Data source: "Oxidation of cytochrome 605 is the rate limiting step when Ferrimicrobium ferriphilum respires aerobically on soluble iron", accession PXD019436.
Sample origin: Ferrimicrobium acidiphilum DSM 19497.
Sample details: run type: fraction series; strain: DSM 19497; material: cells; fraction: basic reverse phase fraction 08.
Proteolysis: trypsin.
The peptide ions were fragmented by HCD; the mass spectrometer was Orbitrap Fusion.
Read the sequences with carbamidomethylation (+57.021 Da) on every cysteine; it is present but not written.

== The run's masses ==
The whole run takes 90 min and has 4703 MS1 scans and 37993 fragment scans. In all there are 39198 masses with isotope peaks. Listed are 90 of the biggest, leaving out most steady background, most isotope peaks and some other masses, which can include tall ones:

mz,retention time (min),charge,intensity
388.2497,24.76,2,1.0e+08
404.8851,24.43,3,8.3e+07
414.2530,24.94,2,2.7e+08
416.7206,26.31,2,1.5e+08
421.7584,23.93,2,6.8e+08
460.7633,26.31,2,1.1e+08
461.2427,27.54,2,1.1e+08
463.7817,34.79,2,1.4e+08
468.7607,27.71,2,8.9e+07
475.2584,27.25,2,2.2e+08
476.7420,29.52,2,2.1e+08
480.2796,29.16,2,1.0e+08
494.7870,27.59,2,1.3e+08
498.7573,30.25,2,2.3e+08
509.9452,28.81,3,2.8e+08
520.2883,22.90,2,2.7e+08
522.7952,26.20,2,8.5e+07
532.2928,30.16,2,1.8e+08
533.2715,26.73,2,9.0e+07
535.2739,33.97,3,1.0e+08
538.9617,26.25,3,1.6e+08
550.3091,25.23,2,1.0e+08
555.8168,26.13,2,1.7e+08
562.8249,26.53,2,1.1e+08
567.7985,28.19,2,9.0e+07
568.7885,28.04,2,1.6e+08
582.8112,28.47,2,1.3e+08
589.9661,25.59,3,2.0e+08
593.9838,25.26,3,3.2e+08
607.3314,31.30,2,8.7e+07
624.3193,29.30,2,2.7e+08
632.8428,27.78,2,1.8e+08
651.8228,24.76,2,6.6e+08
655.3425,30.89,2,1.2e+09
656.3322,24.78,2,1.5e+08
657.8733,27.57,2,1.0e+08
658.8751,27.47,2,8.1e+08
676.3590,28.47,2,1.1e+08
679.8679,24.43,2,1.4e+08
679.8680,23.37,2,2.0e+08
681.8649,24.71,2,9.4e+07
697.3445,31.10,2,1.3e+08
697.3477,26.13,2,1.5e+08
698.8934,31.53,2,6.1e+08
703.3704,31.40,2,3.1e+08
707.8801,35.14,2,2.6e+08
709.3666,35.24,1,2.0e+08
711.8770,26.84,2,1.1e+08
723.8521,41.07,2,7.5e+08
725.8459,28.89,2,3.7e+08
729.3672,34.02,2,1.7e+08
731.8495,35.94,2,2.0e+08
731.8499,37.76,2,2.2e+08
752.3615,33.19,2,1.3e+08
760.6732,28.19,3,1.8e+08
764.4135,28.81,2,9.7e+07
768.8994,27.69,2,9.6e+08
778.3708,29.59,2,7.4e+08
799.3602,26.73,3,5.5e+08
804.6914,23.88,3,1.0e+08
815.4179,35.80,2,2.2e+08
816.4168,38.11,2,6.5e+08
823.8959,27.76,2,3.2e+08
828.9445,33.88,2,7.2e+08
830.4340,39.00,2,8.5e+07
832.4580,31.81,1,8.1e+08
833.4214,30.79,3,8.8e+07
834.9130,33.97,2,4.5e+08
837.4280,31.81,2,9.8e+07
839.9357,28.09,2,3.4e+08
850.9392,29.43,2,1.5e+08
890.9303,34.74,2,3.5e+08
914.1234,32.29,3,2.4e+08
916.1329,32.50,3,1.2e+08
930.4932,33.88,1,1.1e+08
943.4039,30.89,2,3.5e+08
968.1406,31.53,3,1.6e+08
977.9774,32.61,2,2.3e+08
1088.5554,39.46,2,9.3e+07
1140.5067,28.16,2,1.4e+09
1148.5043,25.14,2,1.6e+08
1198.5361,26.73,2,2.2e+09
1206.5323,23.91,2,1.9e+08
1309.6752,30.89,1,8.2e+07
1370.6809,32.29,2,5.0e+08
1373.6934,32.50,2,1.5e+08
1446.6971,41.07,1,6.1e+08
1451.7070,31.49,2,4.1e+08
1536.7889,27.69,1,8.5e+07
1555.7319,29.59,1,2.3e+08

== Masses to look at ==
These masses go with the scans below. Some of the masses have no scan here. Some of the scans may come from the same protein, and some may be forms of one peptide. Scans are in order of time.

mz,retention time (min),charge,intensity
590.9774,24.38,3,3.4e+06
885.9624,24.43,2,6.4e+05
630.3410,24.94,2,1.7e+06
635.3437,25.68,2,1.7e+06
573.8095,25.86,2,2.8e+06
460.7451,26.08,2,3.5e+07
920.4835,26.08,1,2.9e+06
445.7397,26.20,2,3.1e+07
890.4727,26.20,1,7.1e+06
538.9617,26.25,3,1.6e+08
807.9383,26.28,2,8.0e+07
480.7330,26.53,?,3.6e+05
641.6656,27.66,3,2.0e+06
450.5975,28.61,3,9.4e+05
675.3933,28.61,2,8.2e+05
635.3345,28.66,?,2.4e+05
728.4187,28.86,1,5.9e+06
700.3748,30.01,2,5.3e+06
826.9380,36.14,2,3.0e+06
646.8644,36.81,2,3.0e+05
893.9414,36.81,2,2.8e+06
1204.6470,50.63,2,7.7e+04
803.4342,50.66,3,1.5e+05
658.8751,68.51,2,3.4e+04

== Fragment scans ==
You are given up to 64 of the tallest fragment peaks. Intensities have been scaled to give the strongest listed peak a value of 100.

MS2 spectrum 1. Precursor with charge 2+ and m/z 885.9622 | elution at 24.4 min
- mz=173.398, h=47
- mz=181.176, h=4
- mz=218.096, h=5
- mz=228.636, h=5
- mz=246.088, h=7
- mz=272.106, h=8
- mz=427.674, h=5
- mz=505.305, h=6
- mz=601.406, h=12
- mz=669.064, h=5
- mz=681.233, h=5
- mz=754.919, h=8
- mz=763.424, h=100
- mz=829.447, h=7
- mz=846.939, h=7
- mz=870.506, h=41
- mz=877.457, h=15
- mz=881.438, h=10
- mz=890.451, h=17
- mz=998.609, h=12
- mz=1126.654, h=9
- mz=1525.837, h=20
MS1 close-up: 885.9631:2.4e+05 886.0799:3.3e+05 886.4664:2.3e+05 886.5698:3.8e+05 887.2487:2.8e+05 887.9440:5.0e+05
Peaks accounted for:
218.096 a2
246.088 b2
601.406 y5
754.919 y15-NH3 2+
763.424 y15 2+
870.506 y8
877.457 p-NH3 2+
998.609 y9
1126.654 y10
1525.837 y15
Proposed sequence: NMPSGSAQKPGDVLITR
ID confidence: 0.90
Alternatives: none in contention

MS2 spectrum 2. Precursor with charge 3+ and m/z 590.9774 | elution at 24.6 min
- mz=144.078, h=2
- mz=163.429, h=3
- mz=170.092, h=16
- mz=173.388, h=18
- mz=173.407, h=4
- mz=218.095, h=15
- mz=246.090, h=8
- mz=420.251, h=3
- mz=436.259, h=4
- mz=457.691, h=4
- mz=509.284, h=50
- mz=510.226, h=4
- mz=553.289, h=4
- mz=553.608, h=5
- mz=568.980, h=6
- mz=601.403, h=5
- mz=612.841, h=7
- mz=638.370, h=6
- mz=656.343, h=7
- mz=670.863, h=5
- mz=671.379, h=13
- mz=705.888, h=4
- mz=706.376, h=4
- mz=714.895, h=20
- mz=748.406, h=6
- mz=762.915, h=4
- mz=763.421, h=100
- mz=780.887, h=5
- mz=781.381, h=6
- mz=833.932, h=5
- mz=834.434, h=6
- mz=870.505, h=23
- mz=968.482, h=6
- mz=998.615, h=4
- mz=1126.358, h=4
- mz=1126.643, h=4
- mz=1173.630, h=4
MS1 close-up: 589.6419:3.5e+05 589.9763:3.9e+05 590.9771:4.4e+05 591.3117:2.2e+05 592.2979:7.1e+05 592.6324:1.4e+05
The same neutral mass as scan 1, in a different charge state and at about the same time. Recurring here: scan 1's b2, y5, y8 and y15 2+.
Peaks accounted for:
218.095 a2
246.090 b2
509.284 y15 3+
601.403 y5
671.379 y13 2+
705.888 y14-H2O 2+
706.376 y14-NH3 2+
714.895 y14 2+
763.421 y15 2+
870.505 y8
Proposed sequence: NMPSGSAQKPGDVLITR
ID confidence: 0.90
Alternatives: none in contention

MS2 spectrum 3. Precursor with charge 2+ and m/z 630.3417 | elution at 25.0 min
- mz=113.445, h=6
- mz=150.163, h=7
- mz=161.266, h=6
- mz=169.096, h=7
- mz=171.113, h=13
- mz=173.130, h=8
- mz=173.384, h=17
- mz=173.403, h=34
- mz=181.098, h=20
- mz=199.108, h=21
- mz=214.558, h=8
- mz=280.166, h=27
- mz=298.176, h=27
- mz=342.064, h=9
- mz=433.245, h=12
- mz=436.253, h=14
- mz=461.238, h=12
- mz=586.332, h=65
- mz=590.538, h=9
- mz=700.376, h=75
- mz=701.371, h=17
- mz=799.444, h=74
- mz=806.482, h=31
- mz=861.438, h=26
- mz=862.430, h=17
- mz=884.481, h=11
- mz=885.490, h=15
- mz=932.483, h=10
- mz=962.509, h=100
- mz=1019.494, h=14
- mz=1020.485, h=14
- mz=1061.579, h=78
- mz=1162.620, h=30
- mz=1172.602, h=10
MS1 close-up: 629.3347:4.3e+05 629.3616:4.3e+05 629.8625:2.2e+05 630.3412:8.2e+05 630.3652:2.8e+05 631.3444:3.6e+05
Peaks accounted for:
171.113 a2
181.098 b2-H2O
199.108 b2
280.166 b3-H2O
298.176 b3
433.245 a4
461.238 b4
586.332 y5
700.376 y6
799.444 y7
962.509 y8
1061.579 y9
1162.620 y10
Proposed sequence: PTVYVNPSQVR
ID confidence: 0.99
Alternatives: none in contention

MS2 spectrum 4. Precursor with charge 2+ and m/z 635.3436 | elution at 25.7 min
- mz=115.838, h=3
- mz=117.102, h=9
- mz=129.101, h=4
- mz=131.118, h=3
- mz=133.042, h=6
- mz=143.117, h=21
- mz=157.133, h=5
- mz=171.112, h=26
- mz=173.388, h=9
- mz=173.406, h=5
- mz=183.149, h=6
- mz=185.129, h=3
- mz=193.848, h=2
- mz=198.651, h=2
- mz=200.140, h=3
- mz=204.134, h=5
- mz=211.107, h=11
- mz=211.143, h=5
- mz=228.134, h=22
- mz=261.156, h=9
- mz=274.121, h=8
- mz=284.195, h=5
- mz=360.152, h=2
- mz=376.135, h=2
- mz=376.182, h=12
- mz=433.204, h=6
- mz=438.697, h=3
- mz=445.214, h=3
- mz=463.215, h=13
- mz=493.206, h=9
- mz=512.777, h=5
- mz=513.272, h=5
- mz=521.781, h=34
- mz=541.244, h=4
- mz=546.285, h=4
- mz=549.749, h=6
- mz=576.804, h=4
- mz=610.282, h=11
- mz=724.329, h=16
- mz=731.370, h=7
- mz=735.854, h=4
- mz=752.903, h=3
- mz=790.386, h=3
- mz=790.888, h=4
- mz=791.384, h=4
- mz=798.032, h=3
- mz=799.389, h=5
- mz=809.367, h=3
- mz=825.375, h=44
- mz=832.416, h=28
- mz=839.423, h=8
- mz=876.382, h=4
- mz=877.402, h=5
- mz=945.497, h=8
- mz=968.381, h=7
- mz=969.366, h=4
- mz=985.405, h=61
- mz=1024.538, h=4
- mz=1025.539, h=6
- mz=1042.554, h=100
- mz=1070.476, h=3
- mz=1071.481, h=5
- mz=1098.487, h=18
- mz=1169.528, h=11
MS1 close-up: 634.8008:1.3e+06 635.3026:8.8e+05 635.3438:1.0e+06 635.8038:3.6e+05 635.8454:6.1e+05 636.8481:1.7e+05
Peaks accounted for:
129.101 y1-H2O
200.140 a2
204.134 y2
211.107 b2-NH3
228.134 b2
433.204 y4
512.777 y10-H2O 2+
513.272 y10-NH3 2+
521.781 y10 2+
546.285 y5
576.804 y11-H2O 2+
731.370 y7
832.416 y8
945.497 y9
1024.538 y10-H2O
1025.539 y10-NH3
1042.554 y10
Proposed sequence: VQPLTNALNDGK
ID confidence: 0.99
Alternatives: none in contention

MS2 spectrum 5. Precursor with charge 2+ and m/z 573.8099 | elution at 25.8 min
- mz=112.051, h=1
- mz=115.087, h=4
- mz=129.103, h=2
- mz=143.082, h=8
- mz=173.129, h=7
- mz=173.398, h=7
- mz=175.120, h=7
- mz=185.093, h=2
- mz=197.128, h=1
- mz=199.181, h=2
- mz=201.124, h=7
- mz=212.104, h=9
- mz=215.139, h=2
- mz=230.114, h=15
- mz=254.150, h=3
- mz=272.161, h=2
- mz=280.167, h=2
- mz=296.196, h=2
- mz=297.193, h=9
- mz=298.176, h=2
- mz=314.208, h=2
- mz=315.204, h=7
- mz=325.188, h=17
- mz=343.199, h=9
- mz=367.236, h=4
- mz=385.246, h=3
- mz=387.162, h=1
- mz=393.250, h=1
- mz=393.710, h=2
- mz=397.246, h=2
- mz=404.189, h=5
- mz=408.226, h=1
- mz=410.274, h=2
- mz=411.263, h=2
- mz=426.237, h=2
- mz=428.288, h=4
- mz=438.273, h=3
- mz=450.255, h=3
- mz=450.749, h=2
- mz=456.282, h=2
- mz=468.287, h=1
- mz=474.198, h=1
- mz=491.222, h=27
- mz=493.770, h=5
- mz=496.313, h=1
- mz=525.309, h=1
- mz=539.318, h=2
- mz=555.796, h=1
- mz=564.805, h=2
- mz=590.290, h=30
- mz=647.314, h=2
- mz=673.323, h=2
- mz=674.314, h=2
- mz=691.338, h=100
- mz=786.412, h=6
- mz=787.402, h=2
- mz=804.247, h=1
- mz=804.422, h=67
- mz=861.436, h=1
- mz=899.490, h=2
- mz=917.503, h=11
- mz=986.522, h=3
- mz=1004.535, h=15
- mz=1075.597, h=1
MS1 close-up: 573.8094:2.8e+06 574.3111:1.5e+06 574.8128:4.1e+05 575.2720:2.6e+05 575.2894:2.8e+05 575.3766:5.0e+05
Peaks accounted for:
115.087 a2
143.082 b2
173.129 int. SL-CO
175.120 y1
197.128 int. LT-H2O
201.124 int. SL
212.104 b3-H2O
215.139 int. LT
230.114 b3
254.150 int. ASL-H2O
272.161 int. ASL
296.196 int. SLL-H2O
314.208 int. SLL
315.204 a4
325.188 b4-H2O
343.199 b4
385.246 int. ASLL
387.162 y3-NH3
393.710 y7-H2O 2+
404.189 y3
428.288 a5
438.273 b5-H2O
450.255 y8-H2O 2+
450.749 y8-NH3 2+
456.282 b5
474.198 y4-NH3
491.222 y4
493.770 y9-H2O 2+
539.318 b6-H2O
564.805 p-H2O 2+
590.290 y5
673.323 y6-H2O
674.314 y6-NH3
691.338 y6
786.412 y7-H2O
787.402 y7-NH3
804.422 y7
899.490 y8-H2O
917.503 y8
986.522 y9-H2O
1004.535 y9
Proposed sequence: AASLLTVSNDR
ID confidence: 0.99
Alternatives: none in contention

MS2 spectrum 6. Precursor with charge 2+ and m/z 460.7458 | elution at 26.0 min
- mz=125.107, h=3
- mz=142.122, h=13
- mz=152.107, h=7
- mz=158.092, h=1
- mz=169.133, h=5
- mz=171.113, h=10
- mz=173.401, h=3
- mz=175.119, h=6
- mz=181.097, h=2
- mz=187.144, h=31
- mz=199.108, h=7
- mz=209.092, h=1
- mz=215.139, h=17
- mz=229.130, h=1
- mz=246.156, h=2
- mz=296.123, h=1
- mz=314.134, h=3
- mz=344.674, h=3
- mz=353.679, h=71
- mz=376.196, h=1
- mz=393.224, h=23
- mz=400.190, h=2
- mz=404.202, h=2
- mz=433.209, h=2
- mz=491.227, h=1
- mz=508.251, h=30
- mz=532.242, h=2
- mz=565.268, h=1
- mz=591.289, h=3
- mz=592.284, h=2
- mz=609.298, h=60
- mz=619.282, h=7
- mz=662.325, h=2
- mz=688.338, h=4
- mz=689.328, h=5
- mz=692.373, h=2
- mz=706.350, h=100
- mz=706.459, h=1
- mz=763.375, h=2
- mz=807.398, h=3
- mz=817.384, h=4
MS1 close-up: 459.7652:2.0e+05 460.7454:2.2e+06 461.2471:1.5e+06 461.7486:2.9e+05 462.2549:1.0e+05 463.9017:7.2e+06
Peaks accounted for:
158.092 y1-NH3
171.113 int. TP-CO
175.119 y1
181.097 int. TP-H2O
187.144 a2
199.108 int. TP
215.139 b2
229.130 y2-NH3
246.156 y2
296.123 int. PTD-H2O
314.134 int. PTD
344.674 y6-H2O 2+
353.679 y6 2+
376.196 y3-NH3
393.224 y3
404.202 y7 2+
491.227 y4-NH3
508.251 y4
532.242 int. PTDFA
591.289 y5-H2O
609.298 y5
688.338 y6-H2O
689.328 y6-NH3
706.350 y6
807.398 y7
Proposed sequence: LTPTDFAR
ID confidence: 0.99
Alternatives: none in contention

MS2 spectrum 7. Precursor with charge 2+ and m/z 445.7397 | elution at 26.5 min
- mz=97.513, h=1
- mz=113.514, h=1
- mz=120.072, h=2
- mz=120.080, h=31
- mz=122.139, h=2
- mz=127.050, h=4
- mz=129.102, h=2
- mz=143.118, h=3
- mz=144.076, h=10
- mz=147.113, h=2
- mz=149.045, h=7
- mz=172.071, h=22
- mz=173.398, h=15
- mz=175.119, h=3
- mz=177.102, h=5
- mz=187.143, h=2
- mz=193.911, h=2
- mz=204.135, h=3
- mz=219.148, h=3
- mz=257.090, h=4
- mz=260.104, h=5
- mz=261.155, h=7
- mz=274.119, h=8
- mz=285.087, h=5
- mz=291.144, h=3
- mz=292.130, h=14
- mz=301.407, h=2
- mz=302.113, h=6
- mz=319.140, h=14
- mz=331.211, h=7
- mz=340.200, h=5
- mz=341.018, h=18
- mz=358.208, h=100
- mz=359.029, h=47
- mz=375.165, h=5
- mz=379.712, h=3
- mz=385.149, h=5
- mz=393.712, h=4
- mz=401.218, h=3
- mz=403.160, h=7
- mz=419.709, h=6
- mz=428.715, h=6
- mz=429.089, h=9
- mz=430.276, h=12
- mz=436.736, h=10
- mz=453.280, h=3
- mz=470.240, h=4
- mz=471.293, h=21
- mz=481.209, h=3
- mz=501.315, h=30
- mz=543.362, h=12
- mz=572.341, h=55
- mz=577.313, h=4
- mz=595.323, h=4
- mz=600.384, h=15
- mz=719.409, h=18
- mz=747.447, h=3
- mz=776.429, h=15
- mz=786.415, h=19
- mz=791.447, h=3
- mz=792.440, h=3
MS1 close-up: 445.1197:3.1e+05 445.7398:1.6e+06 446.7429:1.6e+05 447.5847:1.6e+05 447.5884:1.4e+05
Peaks accounted for:
120.080 imm(F)
129.102 y1-H2O
144.076 a2
147.113 y1
172.071 b2
204.135 y2
261.155 y3
291.144 a3
302.113 b3-NH3
319.140 b3
340.200 y4-H2O
358.208 y4
379.712 y8-H2O 2+
403.160 b4-NH3
436.736 p-H2O 2+
471.293 y5
572.341 y6
719.409 y7
776.429 y8
Proposed sequence: NGFTLPGGK
ID confidence: 0.99
Alternatives: none in contention

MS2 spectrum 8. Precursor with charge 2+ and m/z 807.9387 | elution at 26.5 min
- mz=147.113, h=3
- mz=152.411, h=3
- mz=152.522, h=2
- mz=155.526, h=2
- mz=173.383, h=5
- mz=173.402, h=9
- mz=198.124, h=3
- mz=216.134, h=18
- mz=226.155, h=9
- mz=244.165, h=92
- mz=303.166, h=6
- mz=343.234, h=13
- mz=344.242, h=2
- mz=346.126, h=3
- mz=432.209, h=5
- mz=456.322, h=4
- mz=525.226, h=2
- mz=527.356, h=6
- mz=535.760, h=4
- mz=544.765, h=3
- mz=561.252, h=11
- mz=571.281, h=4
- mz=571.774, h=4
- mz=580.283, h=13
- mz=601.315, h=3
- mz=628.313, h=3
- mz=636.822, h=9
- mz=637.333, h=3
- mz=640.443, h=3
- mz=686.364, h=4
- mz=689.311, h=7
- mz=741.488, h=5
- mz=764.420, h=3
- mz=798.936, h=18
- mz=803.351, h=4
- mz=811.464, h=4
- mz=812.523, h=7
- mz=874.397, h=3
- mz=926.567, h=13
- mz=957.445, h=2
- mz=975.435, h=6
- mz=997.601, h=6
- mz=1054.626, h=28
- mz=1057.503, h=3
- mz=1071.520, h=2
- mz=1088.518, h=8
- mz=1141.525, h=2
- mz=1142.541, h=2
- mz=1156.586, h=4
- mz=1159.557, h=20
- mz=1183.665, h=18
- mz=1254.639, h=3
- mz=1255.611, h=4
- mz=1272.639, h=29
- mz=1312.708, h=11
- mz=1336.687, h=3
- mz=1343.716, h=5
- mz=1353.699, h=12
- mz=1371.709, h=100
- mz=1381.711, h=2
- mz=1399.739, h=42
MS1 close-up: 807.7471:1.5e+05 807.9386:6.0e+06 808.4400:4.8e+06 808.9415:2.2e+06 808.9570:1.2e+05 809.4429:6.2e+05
Peaks accounted for:
147.113 y1
198.124 b2-H2O
216.134 b2
226.155 y2-H2O
244.165 y2
303.166 b3
343.234 y3
346.126 int. SEE
432.209 b4
456.322 y4
527.356 y5
535.760 b11-H2O 2+
544.765 b11 2+
561.252 b5
571.281 b12-H2O 2+
571.774 b12-NH3 2+
580.283 b12 2+
628.313 b13-NH3 2+
636.822 b13 2+
640.443 y6
686.364 b14 2+
689.311 b7
741.488 y7
764.420 y15 2+
798.936 p-H2O 2+
803.351 b8
812.523 y8
874.397 b9
926.567 y9
975.435 b10
997.601 y10
1054.626 y11
1088.518 b11
1142.541 b12-NH3
1159.557 b12
1183.665 y12
1254.639 b13-H2O
1255.611 b13-NH3
1272.639 b13
1312.708 y13
1343.716 a14
1353.699 b14-H2O
1371.709 b14
1399.739 y14
Proposed sequence: SKSEEGANATLALVPK
ID confidence: 0.99
Alternatives: none in contention

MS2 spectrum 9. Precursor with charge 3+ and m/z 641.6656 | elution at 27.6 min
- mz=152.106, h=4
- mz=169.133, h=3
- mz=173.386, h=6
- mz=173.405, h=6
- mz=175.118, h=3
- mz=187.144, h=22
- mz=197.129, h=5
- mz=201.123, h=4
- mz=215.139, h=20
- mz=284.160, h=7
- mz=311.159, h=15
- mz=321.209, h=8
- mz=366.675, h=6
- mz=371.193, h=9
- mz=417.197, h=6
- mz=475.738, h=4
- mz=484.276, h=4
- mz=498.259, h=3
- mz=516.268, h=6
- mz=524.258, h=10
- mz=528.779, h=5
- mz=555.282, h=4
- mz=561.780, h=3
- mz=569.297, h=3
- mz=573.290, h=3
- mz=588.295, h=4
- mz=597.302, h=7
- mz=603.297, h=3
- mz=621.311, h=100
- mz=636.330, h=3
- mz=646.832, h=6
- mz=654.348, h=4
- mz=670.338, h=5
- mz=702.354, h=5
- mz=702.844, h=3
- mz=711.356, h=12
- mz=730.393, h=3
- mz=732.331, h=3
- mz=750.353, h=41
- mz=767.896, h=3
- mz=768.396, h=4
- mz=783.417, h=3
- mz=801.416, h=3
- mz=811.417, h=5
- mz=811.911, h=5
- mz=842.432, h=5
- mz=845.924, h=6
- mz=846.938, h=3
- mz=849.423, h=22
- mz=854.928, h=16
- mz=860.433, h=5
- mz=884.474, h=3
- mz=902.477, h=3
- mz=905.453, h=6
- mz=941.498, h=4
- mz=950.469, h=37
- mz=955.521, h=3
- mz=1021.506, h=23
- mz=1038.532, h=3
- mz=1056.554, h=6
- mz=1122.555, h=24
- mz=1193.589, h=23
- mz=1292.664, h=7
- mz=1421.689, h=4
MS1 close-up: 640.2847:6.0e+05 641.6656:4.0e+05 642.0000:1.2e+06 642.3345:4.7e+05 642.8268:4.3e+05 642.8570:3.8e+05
Peaks accounted for:
175.118 y1
187.144 a2
197.129 b2-H2O
201.123 int. SI
215.139 b2
284.160 b3-H2O
311.159 y5 2+
366.675 y6-H2O 2+
371.193 b4-H2O
417.197 int. SSIE
475.738 y8 2+
484.276 b5-H2O
524.258 y4
561.780 y10 2+
588.295 y11-H2O 2+
597.302 y11 2+
603.297 y5-H2O
621.311 y5
646.832 y12 2+
702.354 y13-H2O 2+
702.844 y13-NH3 2+
711.356 y13 2+
730.393 b7
750.353 y6
767.896 y14 2+
768.396 y14 2+ isotope
783.417 b8-H2O
811.417 y15 2+
845.924 y16-H2O 2+
849.423 y7
854.928 y16 2+
884.474 b9-H2O
902.477 b9
905.453 y17 2+
950.469 y8
1021.506 y9
1056.554 b11-H2O
1122.555 y10
1193.589 y11
1292.664 y12
1421.689 y13
Proposed sequence: LTSSIEVATATVEPPHDR
ID confidence: 0.99
Alternatives: none in contention

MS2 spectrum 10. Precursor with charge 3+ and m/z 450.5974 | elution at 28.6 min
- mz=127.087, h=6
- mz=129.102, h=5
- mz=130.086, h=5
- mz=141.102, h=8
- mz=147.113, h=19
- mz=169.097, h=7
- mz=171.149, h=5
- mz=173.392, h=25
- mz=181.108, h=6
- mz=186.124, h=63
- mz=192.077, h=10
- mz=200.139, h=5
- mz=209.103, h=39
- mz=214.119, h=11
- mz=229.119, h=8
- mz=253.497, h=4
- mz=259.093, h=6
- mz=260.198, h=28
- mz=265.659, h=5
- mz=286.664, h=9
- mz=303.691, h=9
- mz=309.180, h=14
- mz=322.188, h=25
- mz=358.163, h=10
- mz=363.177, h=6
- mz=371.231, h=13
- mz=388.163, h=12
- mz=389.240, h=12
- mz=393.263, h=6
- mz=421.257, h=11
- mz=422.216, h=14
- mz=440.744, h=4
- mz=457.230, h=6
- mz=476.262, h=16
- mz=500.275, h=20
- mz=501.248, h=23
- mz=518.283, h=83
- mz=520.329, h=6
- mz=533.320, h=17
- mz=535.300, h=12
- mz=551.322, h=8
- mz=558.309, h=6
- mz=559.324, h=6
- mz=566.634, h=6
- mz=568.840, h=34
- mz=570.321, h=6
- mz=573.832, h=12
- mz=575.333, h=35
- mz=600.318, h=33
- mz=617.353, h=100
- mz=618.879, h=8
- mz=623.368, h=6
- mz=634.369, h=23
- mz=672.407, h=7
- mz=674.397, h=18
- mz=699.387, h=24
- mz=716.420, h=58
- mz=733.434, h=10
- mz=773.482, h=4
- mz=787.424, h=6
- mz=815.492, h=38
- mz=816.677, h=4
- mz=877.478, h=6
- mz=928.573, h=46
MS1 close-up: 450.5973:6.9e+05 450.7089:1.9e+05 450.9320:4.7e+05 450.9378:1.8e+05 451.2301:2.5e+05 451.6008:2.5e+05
Peaks accounted for:
129.102 y1-H2O
130.086 y1-NH3
147.113 y1
181.108 int. AH-CO
186.124 a2
209.103 int. AH
214.119 b2
229.119 int. VE
259.093 int. EE
260.198 y2
309.180 y5 2+
322.188 int. AHL
358.163 int. VEE
371.231 y3-H2O
389.240 y3
421.257 int. VAHL
422.216 b4
457.230 int. VVEE
500.275 y4-H2O
518.283 y4
533.320 y9 2+
535.300 b5
568.840 y10 2+
617.353 y5
634.369 b6
699.387 y6-NH3
716.420 y6
733.434 b7
815.492 y7
928.573 y8
Proposed sequence: NVAHLVVVEEIK
ID confidence: 0.99
Alternatives: none in contention

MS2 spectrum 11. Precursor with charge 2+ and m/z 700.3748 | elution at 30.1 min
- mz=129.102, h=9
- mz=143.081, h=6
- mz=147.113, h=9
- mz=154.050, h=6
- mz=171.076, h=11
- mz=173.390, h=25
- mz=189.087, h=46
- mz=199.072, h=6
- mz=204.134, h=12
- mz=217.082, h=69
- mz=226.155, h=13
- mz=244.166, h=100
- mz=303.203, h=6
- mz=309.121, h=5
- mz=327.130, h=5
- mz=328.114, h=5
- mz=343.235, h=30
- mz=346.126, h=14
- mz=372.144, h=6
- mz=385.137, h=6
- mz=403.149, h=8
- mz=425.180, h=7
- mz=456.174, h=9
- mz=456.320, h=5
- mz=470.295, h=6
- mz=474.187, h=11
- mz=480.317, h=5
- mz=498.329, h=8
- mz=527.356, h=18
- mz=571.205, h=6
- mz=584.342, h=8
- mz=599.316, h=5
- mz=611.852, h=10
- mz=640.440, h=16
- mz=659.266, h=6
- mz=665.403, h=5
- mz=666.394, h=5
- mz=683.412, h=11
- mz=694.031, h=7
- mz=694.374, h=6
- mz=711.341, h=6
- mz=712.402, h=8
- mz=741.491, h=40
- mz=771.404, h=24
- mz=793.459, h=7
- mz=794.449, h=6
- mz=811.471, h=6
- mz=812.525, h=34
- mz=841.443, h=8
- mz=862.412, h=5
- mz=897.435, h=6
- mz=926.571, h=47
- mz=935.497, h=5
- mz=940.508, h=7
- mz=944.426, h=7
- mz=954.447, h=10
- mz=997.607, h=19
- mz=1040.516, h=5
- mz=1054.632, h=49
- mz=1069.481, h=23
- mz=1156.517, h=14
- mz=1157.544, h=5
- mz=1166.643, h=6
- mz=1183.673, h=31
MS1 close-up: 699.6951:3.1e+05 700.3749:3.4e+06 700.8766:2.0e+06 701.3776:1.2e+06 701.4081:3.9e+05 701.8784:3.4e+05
Relative to scan 8, this peptide measures about 215.13 Da lighter. Recurring here: scan 8's y5, y6, y7, y8, y9, y10, y11 and y12. Moved by the same mass: that scan's b4 to 217.082 (b2 here), b5 to 346.126 (b3 here), b7 to 474.187 (b5 here), b9 to 659.266 (b7 here), b12 to 944.426 (b10 here).
Peaks accounted for:
129.102 y1-H2O
147.113 y1
189.087 a2
199.072 b2-H2O
217.082 b2
226.155 y2-H2O
244.166 y2
328.114 b3-H2O
343.235 y3
346.126 b3
385.137 b4-H2O
403.149 b4
456.174 b5-H2O
456.320 y4
474.187 b5
527.356 y5
571.205 b6-NH3
640.440 y6
659.266 b7
741.491 y7
812.525 y8
926.571 y9
944.426 b10
997.607 y10
1054.632 y11
1166.643 y12-NH3
1183.673 y12
Proposed sequence: SEEGANATLALVPK
ID confidence: 0.99
Alternatives: none in contention

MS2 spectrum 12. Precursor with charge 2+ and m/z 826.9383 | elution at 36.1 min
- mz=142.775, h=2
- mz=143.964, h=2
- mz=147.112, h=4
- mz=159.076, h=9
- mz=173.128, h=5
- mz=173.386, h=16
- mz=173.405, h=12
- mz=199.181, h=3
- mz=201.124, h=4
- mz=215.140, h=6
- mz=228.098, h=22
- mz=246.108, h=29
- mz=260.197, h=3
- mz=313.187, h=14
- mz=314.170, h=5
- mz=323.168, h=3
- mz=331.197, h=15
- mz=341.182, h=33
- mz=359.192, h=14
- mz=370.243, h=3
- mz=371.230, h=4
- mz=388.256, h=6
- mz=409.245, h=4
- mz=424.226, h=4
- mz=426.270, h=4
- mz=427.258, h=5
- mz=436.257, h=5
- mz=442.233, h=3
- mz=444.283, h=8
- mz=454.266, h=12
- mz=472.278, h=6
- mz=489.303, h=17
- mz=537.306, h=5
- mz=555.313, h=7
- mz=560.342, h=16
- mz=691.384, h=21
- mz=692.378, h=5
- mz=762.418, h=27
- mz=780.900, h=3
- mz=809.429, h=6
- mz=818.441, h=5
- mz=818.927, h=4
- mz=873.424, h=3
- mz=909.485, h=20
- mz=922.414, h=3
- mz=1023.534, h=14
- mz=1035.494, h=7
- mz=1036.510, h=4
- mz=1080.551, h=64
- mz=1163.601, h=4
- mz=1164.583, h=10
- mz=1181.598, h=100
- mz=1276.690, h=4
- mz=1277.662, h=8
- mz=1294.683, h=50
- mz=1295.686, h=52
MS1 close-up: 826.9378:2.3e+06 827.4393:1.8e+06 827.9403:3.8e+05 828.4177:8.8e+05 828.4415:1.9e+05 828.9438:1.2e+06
Peaks accounted for:
147.112 y1
159.076 b2
173.128 int. SI-CO
201.124 int. SI
215.140 int. LT
228.098 b3-H2O
246.108 b3
260.197 y2
331.197 a4
341.182 b4-H2O
359.192 b4
370.243 y3-H2O
371.230 y3-NH3
388.256 y3
444.283 a5
454.266 b5-H2O
472.278 b5
489.303 y4
555.313 b6-H2O
560.342 y5
691.384 y6
762.418 y7
909.485 y8
1023.534 y9
1080.551 y10
1163.601 y11-H2O
1164.583 b12
1181.598 y11
1276.690 y12-H2O
1277.662 y12-NH3
1294.683 y12
1295.686 y12 isotope
Proposed sequence: TGSILTGNFAMATQIK
ID confidence: 0.99
Alternatives: none in contention

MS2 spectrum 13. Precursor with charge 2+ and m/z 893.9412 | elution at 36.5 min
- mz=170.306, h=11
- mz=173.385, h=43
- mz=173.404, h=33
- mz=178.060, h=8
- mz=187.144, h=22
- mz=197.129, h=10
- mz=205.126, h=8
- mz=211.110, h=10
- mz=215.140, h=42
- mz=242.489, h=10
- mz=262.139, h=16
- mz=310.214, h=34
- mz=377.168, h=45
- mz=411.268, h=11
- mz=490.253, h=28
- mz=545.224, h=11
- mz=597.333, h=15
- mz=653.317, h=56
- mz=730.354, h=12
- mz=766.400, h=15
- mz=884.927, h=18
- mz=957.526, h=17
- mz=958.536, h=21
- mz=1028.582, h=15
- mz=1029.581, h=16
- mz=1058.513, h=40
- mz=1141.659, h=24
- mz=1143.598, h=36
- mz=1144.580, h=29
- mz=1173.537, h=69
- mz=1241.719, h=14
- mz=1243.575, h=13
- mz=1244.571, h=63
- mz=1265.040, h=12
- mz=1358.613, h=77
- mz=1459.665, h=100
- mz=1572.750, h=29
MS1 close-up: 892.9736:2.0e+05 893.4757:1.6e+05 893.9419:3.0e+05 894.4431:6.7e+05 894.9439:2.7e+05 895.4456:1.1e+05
Peaks accounted for:
187.144 a2
197.129 b2-H2O
215.140 b2
262.139 y2
310.214 b3-H2O
377.168 y3
490.253 y4
597.333 b6-NH3
653.317 y5
766.400 y6
1058.513 y8
1173.537 y9
1244.571 y10
1358.613 y11
1459.665 y12
1572.750 y13
Proposed sequence: LTITNADYQ(+0.98)IYLN(+0.98)DK
ID confidence: 0.95
Alternatives: none in contention

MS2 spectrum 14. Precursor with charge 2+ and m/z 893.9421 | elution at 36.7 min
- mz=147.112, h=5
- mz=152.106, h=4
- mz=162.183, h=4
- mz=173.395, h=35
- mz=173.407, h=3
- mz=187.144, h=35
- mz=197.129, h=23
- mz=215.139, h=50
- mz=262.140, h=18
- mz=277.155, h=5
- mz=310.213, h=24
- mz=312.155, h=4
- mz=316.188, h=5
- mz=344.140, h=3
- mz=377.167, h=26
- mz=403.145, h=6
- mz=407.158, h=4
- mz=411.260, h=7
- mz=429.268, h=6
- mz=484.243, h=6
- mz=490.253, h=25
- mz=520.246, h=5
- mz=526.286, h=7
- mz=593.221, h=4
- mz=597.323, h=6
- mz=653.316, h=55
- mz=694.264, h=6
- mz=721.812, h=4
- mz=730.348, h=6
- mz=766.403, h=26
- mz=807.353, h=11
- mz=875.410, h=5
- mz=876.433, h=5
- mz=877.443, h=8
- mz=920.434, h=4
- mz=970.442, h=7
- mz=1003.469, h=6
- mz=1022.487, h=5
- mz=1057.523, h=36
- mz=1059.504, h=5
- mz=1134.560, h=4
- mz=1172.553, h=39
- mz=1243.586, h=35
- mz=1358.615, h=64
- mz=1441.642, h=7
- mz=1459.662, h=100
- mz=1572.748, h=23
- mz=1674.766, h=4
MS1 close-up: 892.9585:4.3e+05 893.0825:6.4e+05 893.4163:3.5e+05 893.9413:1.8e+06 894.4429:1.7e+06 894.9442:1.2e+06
Same precursor as scan 13 and at about the same time. A modification may sit on another residue here, which would move the fragments between the two sites. The peaks in common include that scan's y2, y3, y4, y5, y6, y11, y12 and y13.
Peaks accounted for:
147.112 y1
187.144 a2
197.129 b2-H2O
215.139 b2
262.140 y2
277.155 int. IY
310.213 b3-H2O
316.188 int. TIT
377.167 y3
403.145 int. TN(+0.98)AD
407.158 int. DYQ
411.260 b4-H2O
429.268 b4
490.253 y4
526.286 b5-H2O
597.323 b6-H2O
653.316 y5
721.812 y12-NH3 2+
766.403 y6
875.410 b8-H2O
877.443 y7-NH3
1003.469 b9-H2O
1057.523 y8
1134.560 b10
1172.553 y9
1243.586 y10
1358.615 y11
1441.642 y12-H2O
1459.662 y12
1572.748 y13
Proposed sequence: LTITN(+0.98)ADYQIYLN(+0.98)DK
ID confidence: 0.99
Alternatives: none in contention

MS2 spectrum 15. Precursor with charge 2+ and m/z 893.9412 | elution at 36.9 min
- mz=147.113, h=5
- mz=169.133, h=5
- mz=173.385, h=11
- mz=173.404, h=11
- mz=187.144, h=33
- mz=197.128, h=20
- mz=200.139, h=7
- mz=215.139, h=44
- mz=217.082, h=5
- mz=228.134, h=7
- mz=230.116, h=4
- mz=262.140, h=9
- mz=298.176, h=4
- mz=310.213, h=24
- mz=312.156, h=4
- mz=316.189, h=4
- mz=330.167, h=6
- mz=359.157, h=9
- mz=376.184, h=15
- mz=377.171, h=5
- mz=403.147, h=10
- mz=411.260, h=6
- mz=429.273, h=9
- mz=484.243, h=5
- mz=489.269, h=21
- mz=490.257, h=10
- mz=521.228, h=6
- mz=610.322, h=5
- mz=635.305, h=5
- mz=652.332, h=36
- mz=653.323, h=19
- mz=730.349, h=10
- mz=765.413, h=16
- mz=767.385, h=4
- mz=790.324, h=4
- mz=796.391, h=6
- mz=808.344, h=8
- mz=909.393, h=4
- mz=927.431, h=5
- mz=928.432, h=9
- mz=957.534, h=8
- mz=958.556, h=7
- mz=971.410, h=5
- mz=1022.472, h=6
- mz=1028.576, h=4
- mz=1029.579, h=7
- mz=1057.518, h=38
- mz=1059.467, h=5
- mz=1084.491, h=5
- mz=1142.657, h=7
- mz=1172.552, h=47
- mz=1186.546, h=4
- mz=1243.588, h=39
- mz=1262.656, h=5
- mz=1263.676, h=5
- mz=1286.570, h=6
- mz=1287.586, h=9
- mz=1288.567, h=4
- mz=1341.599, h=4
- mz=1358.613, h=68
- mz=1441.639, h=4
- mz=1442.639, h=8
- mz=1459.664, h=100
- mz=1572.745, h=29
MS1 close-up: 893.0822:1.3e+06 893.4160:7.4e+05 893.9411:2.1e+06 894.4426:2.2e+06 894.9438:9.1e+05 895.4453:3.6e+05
Same precursor as scan 13 and at about the same time. A modification may sit on another residue here, which would move the fragments between the two sites. The peaks in common include that scan's b2, y2, y11, y12 and y13.
Peaks accounted for:
147.113 y1
187.144 a2
197.128 b2-H2O
200.139 int. LN-CO
215.139 b2
217.082 int. TN(+0.98)
228.134 int. LN
262.140 y2
298.176 int. TIT-H2O
310.213 b3-H2O
312.156 int. ITN(+0.98)-H2O
316.189 int. TIT
330.167 int. ITN(+0.98)
359.157 y3-NH3
376.184 y3
403.147 int. TN(+0.98)AD
411.260 b4-H2O
429.273 b4
489.269 y4
521.228 int. DYQ(+0.98)I
635.305 y5-NH3
652.332 y5
765.413 y6
1022.472 b9
1057.518 y8
1172.552 y9
1243.588 y10
1341.599 y11-NH3
1358.613 y11
1441.639 y12-H2O
1442.639 y12-NH3
1459.664 y12
1572.745 y13
Proposed sequence: LTITN(+0.98)ADYQ(+0.98)IYLNDK
ID confidence: 0.99
Alternatives: none in contention

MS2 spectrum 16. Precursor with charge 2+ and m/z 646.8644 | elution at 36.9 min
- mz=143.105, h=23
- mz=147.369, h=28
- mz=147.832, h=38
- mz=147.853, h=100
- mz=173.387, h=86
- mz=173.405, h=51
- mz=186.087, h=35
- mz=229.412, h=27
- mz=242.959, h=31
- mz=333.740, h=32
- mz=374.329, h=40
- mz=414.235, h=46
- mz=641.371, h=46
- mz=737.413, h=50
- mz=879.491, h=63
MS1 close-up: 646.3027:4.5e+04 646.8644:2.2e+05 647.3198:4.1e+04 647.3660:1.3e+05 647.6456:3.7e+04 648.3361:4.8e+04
Peaks accounted for:
186.087 b2
414.235 y5
737.413 b7
879.491 b9
Proposed sequence: GQIDPIIAAPVAAG
ID confidence: 0.60
Alternatives: none in contention

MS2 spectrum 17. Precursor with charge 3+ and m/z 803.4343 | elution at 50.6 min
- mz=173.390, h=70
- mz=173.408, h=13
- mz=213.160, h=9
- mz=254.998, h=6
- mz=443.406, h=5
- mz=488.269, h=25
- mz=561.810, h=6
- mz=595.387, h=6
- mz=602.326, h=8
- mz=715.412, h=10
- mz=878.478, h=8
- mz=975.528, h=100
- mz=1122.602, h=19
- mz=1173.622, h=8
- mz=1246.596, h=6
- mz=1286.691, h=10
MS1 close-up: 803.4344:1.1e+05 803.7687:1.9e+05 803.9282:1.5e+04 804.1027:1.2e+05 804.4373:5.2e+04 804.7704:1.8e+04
Peaks accounted for:
213.160 b2
488.269 y8 2+
561.810 y9 2+
595.387 b6
602.326 y5
715.412 y6
878.478 y7
975.528 y8
1122.602 y9
1173.622 b11
1286.691 b12
Proposed sequence: VLTPAIEFTSNLFPYLVQAER
ID confidence: 0.90
Alternatives: none in contention

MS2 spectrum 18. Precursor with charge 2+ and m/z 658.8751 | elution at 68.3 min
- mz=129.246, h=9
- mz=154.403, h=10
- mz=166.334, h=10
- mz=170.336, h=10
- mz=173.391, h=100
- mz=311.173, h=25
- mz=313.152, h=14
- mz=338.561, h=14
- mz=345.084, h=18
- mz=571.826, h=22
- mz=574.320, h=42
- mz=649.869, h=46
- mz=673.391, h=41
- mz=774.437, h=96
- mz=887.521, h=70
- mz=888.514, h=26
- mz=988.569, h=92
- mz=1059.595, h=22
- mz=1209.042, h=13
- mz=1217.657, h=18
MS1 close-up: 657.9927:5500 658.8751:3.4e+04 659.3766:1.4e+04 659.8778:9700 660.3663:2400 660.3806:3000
Peaks accounted for:
311.173 b4-H2O
571.826 y11-H2O 2+
574.320 y5
649.869 p-H2O 2+
673.391 y6
774.437 y7
887.521 y8
988.569 y9
Proposed sequence: VGTATLTVGEQLK
ID confidence: 0.99
Alternatives: none in contention

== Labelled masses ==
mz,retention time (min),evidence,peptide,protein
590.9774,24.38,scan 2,NMPSGSAQKPGDVLITR,pepA
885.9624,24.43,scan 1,NMPSGSAQKPGDVLITR,pepA
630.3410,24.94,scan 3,PTVYVNPSQVR,Uncharacterized protein (A0A0D8FYY8)
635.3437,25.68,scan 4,VQPLTNALNDGK,D-alanyl-D-alanine carboxypeptidase (A0A0D8FWD0)
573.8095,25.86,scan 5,AASLLTVSNDR,Probable membrane transporter protein (A0A0D8FVP8)
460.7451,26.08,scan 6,LTPTDFAR,pepA
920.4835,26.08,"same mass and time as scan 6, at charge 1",LTPTDFAR,pepA
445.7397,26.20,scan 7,NGFTLPGGK,Uncharacterized protein (A0A0D8FYY8)
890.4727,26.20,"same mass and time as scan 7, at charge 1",NGFTLPGGK,Uncharacterized protein (A0A0D8FYY8)
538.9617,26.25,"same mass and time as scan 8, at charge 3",SKSEEGANATLALVPK,Uncharacterized protein (A0A0D8FYY8)
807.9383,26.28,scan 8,SKSEEGANATLALVPK,Uncharacterized protein (A0A0D8FYY8)
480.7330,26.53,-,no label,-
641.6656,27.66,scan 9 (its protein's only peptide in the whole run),LTSSIEVATATVEPPHDR,ethR (rests on one peptide)
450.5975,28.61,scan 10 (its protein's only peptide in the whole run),NVAHLVVVEEIK,rpmD (rests on one peptide)
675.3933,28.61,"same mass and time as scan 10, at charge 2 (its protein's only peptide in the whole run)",NVAHLVVVEEIK,rpmD (rests on one peptide)
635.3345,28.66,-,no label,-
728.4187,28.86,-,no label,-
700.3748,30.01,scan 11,SEEGANATLALVPK,Uncharacterized protein (A0A0D8FYY8)
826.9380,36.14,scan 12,TGSILTGNFAMATQIK,D-alanyl-D-alanine carboxypeptidase (A0A0D8FWD0)
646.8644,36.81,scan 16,GQIDPIIAAPVAAG (uncertain),"Probable membrane transporter protein (A0A0D8FVP8), if the peptide is right"
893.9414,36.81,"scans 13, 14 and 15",LTITN(+0.98)ADYQIYLN(+0.98)DK,D-alanyl-D-alanine carboxypeptidase (A0A0D8FWD0)
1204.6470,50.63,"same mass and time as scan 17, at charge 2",VLTPAIEFTSNLFPYLVQAER,csd2
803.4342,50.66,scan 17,VLTPAIEFTSNLFPYLVQAER,csd2
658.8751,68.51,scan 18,VGTATLTVGEQLK,D-alanyl-D-alanine carboxypeptidase (A0A0D8FWD0)

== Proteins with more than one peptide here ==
- Scans 1, 2 and 6: 2 peptides of Probable cytosol aminopeptidase (pepA, A0A0D8FY16). These scans cover residues 153-160 and 277-293 of its 454 residues.
- Scans 3, 7, 8 and 11: 4 peptides of Uncharacterized protein (FEAC_00890, A0A0D8FYY8). These scans cover residues 111-126, 136-144 and 172-182 of its 254 residues.
- Scans 4, 12, 13, 14, 15 and 18: 4 peptides of D-alanyl-D-alanine carboxypeptidase (FEAC_08450, A0A0D8FWD0). These scans cover residues 130-144, 273-288, 306-317 and 387-399 of its 421 residues.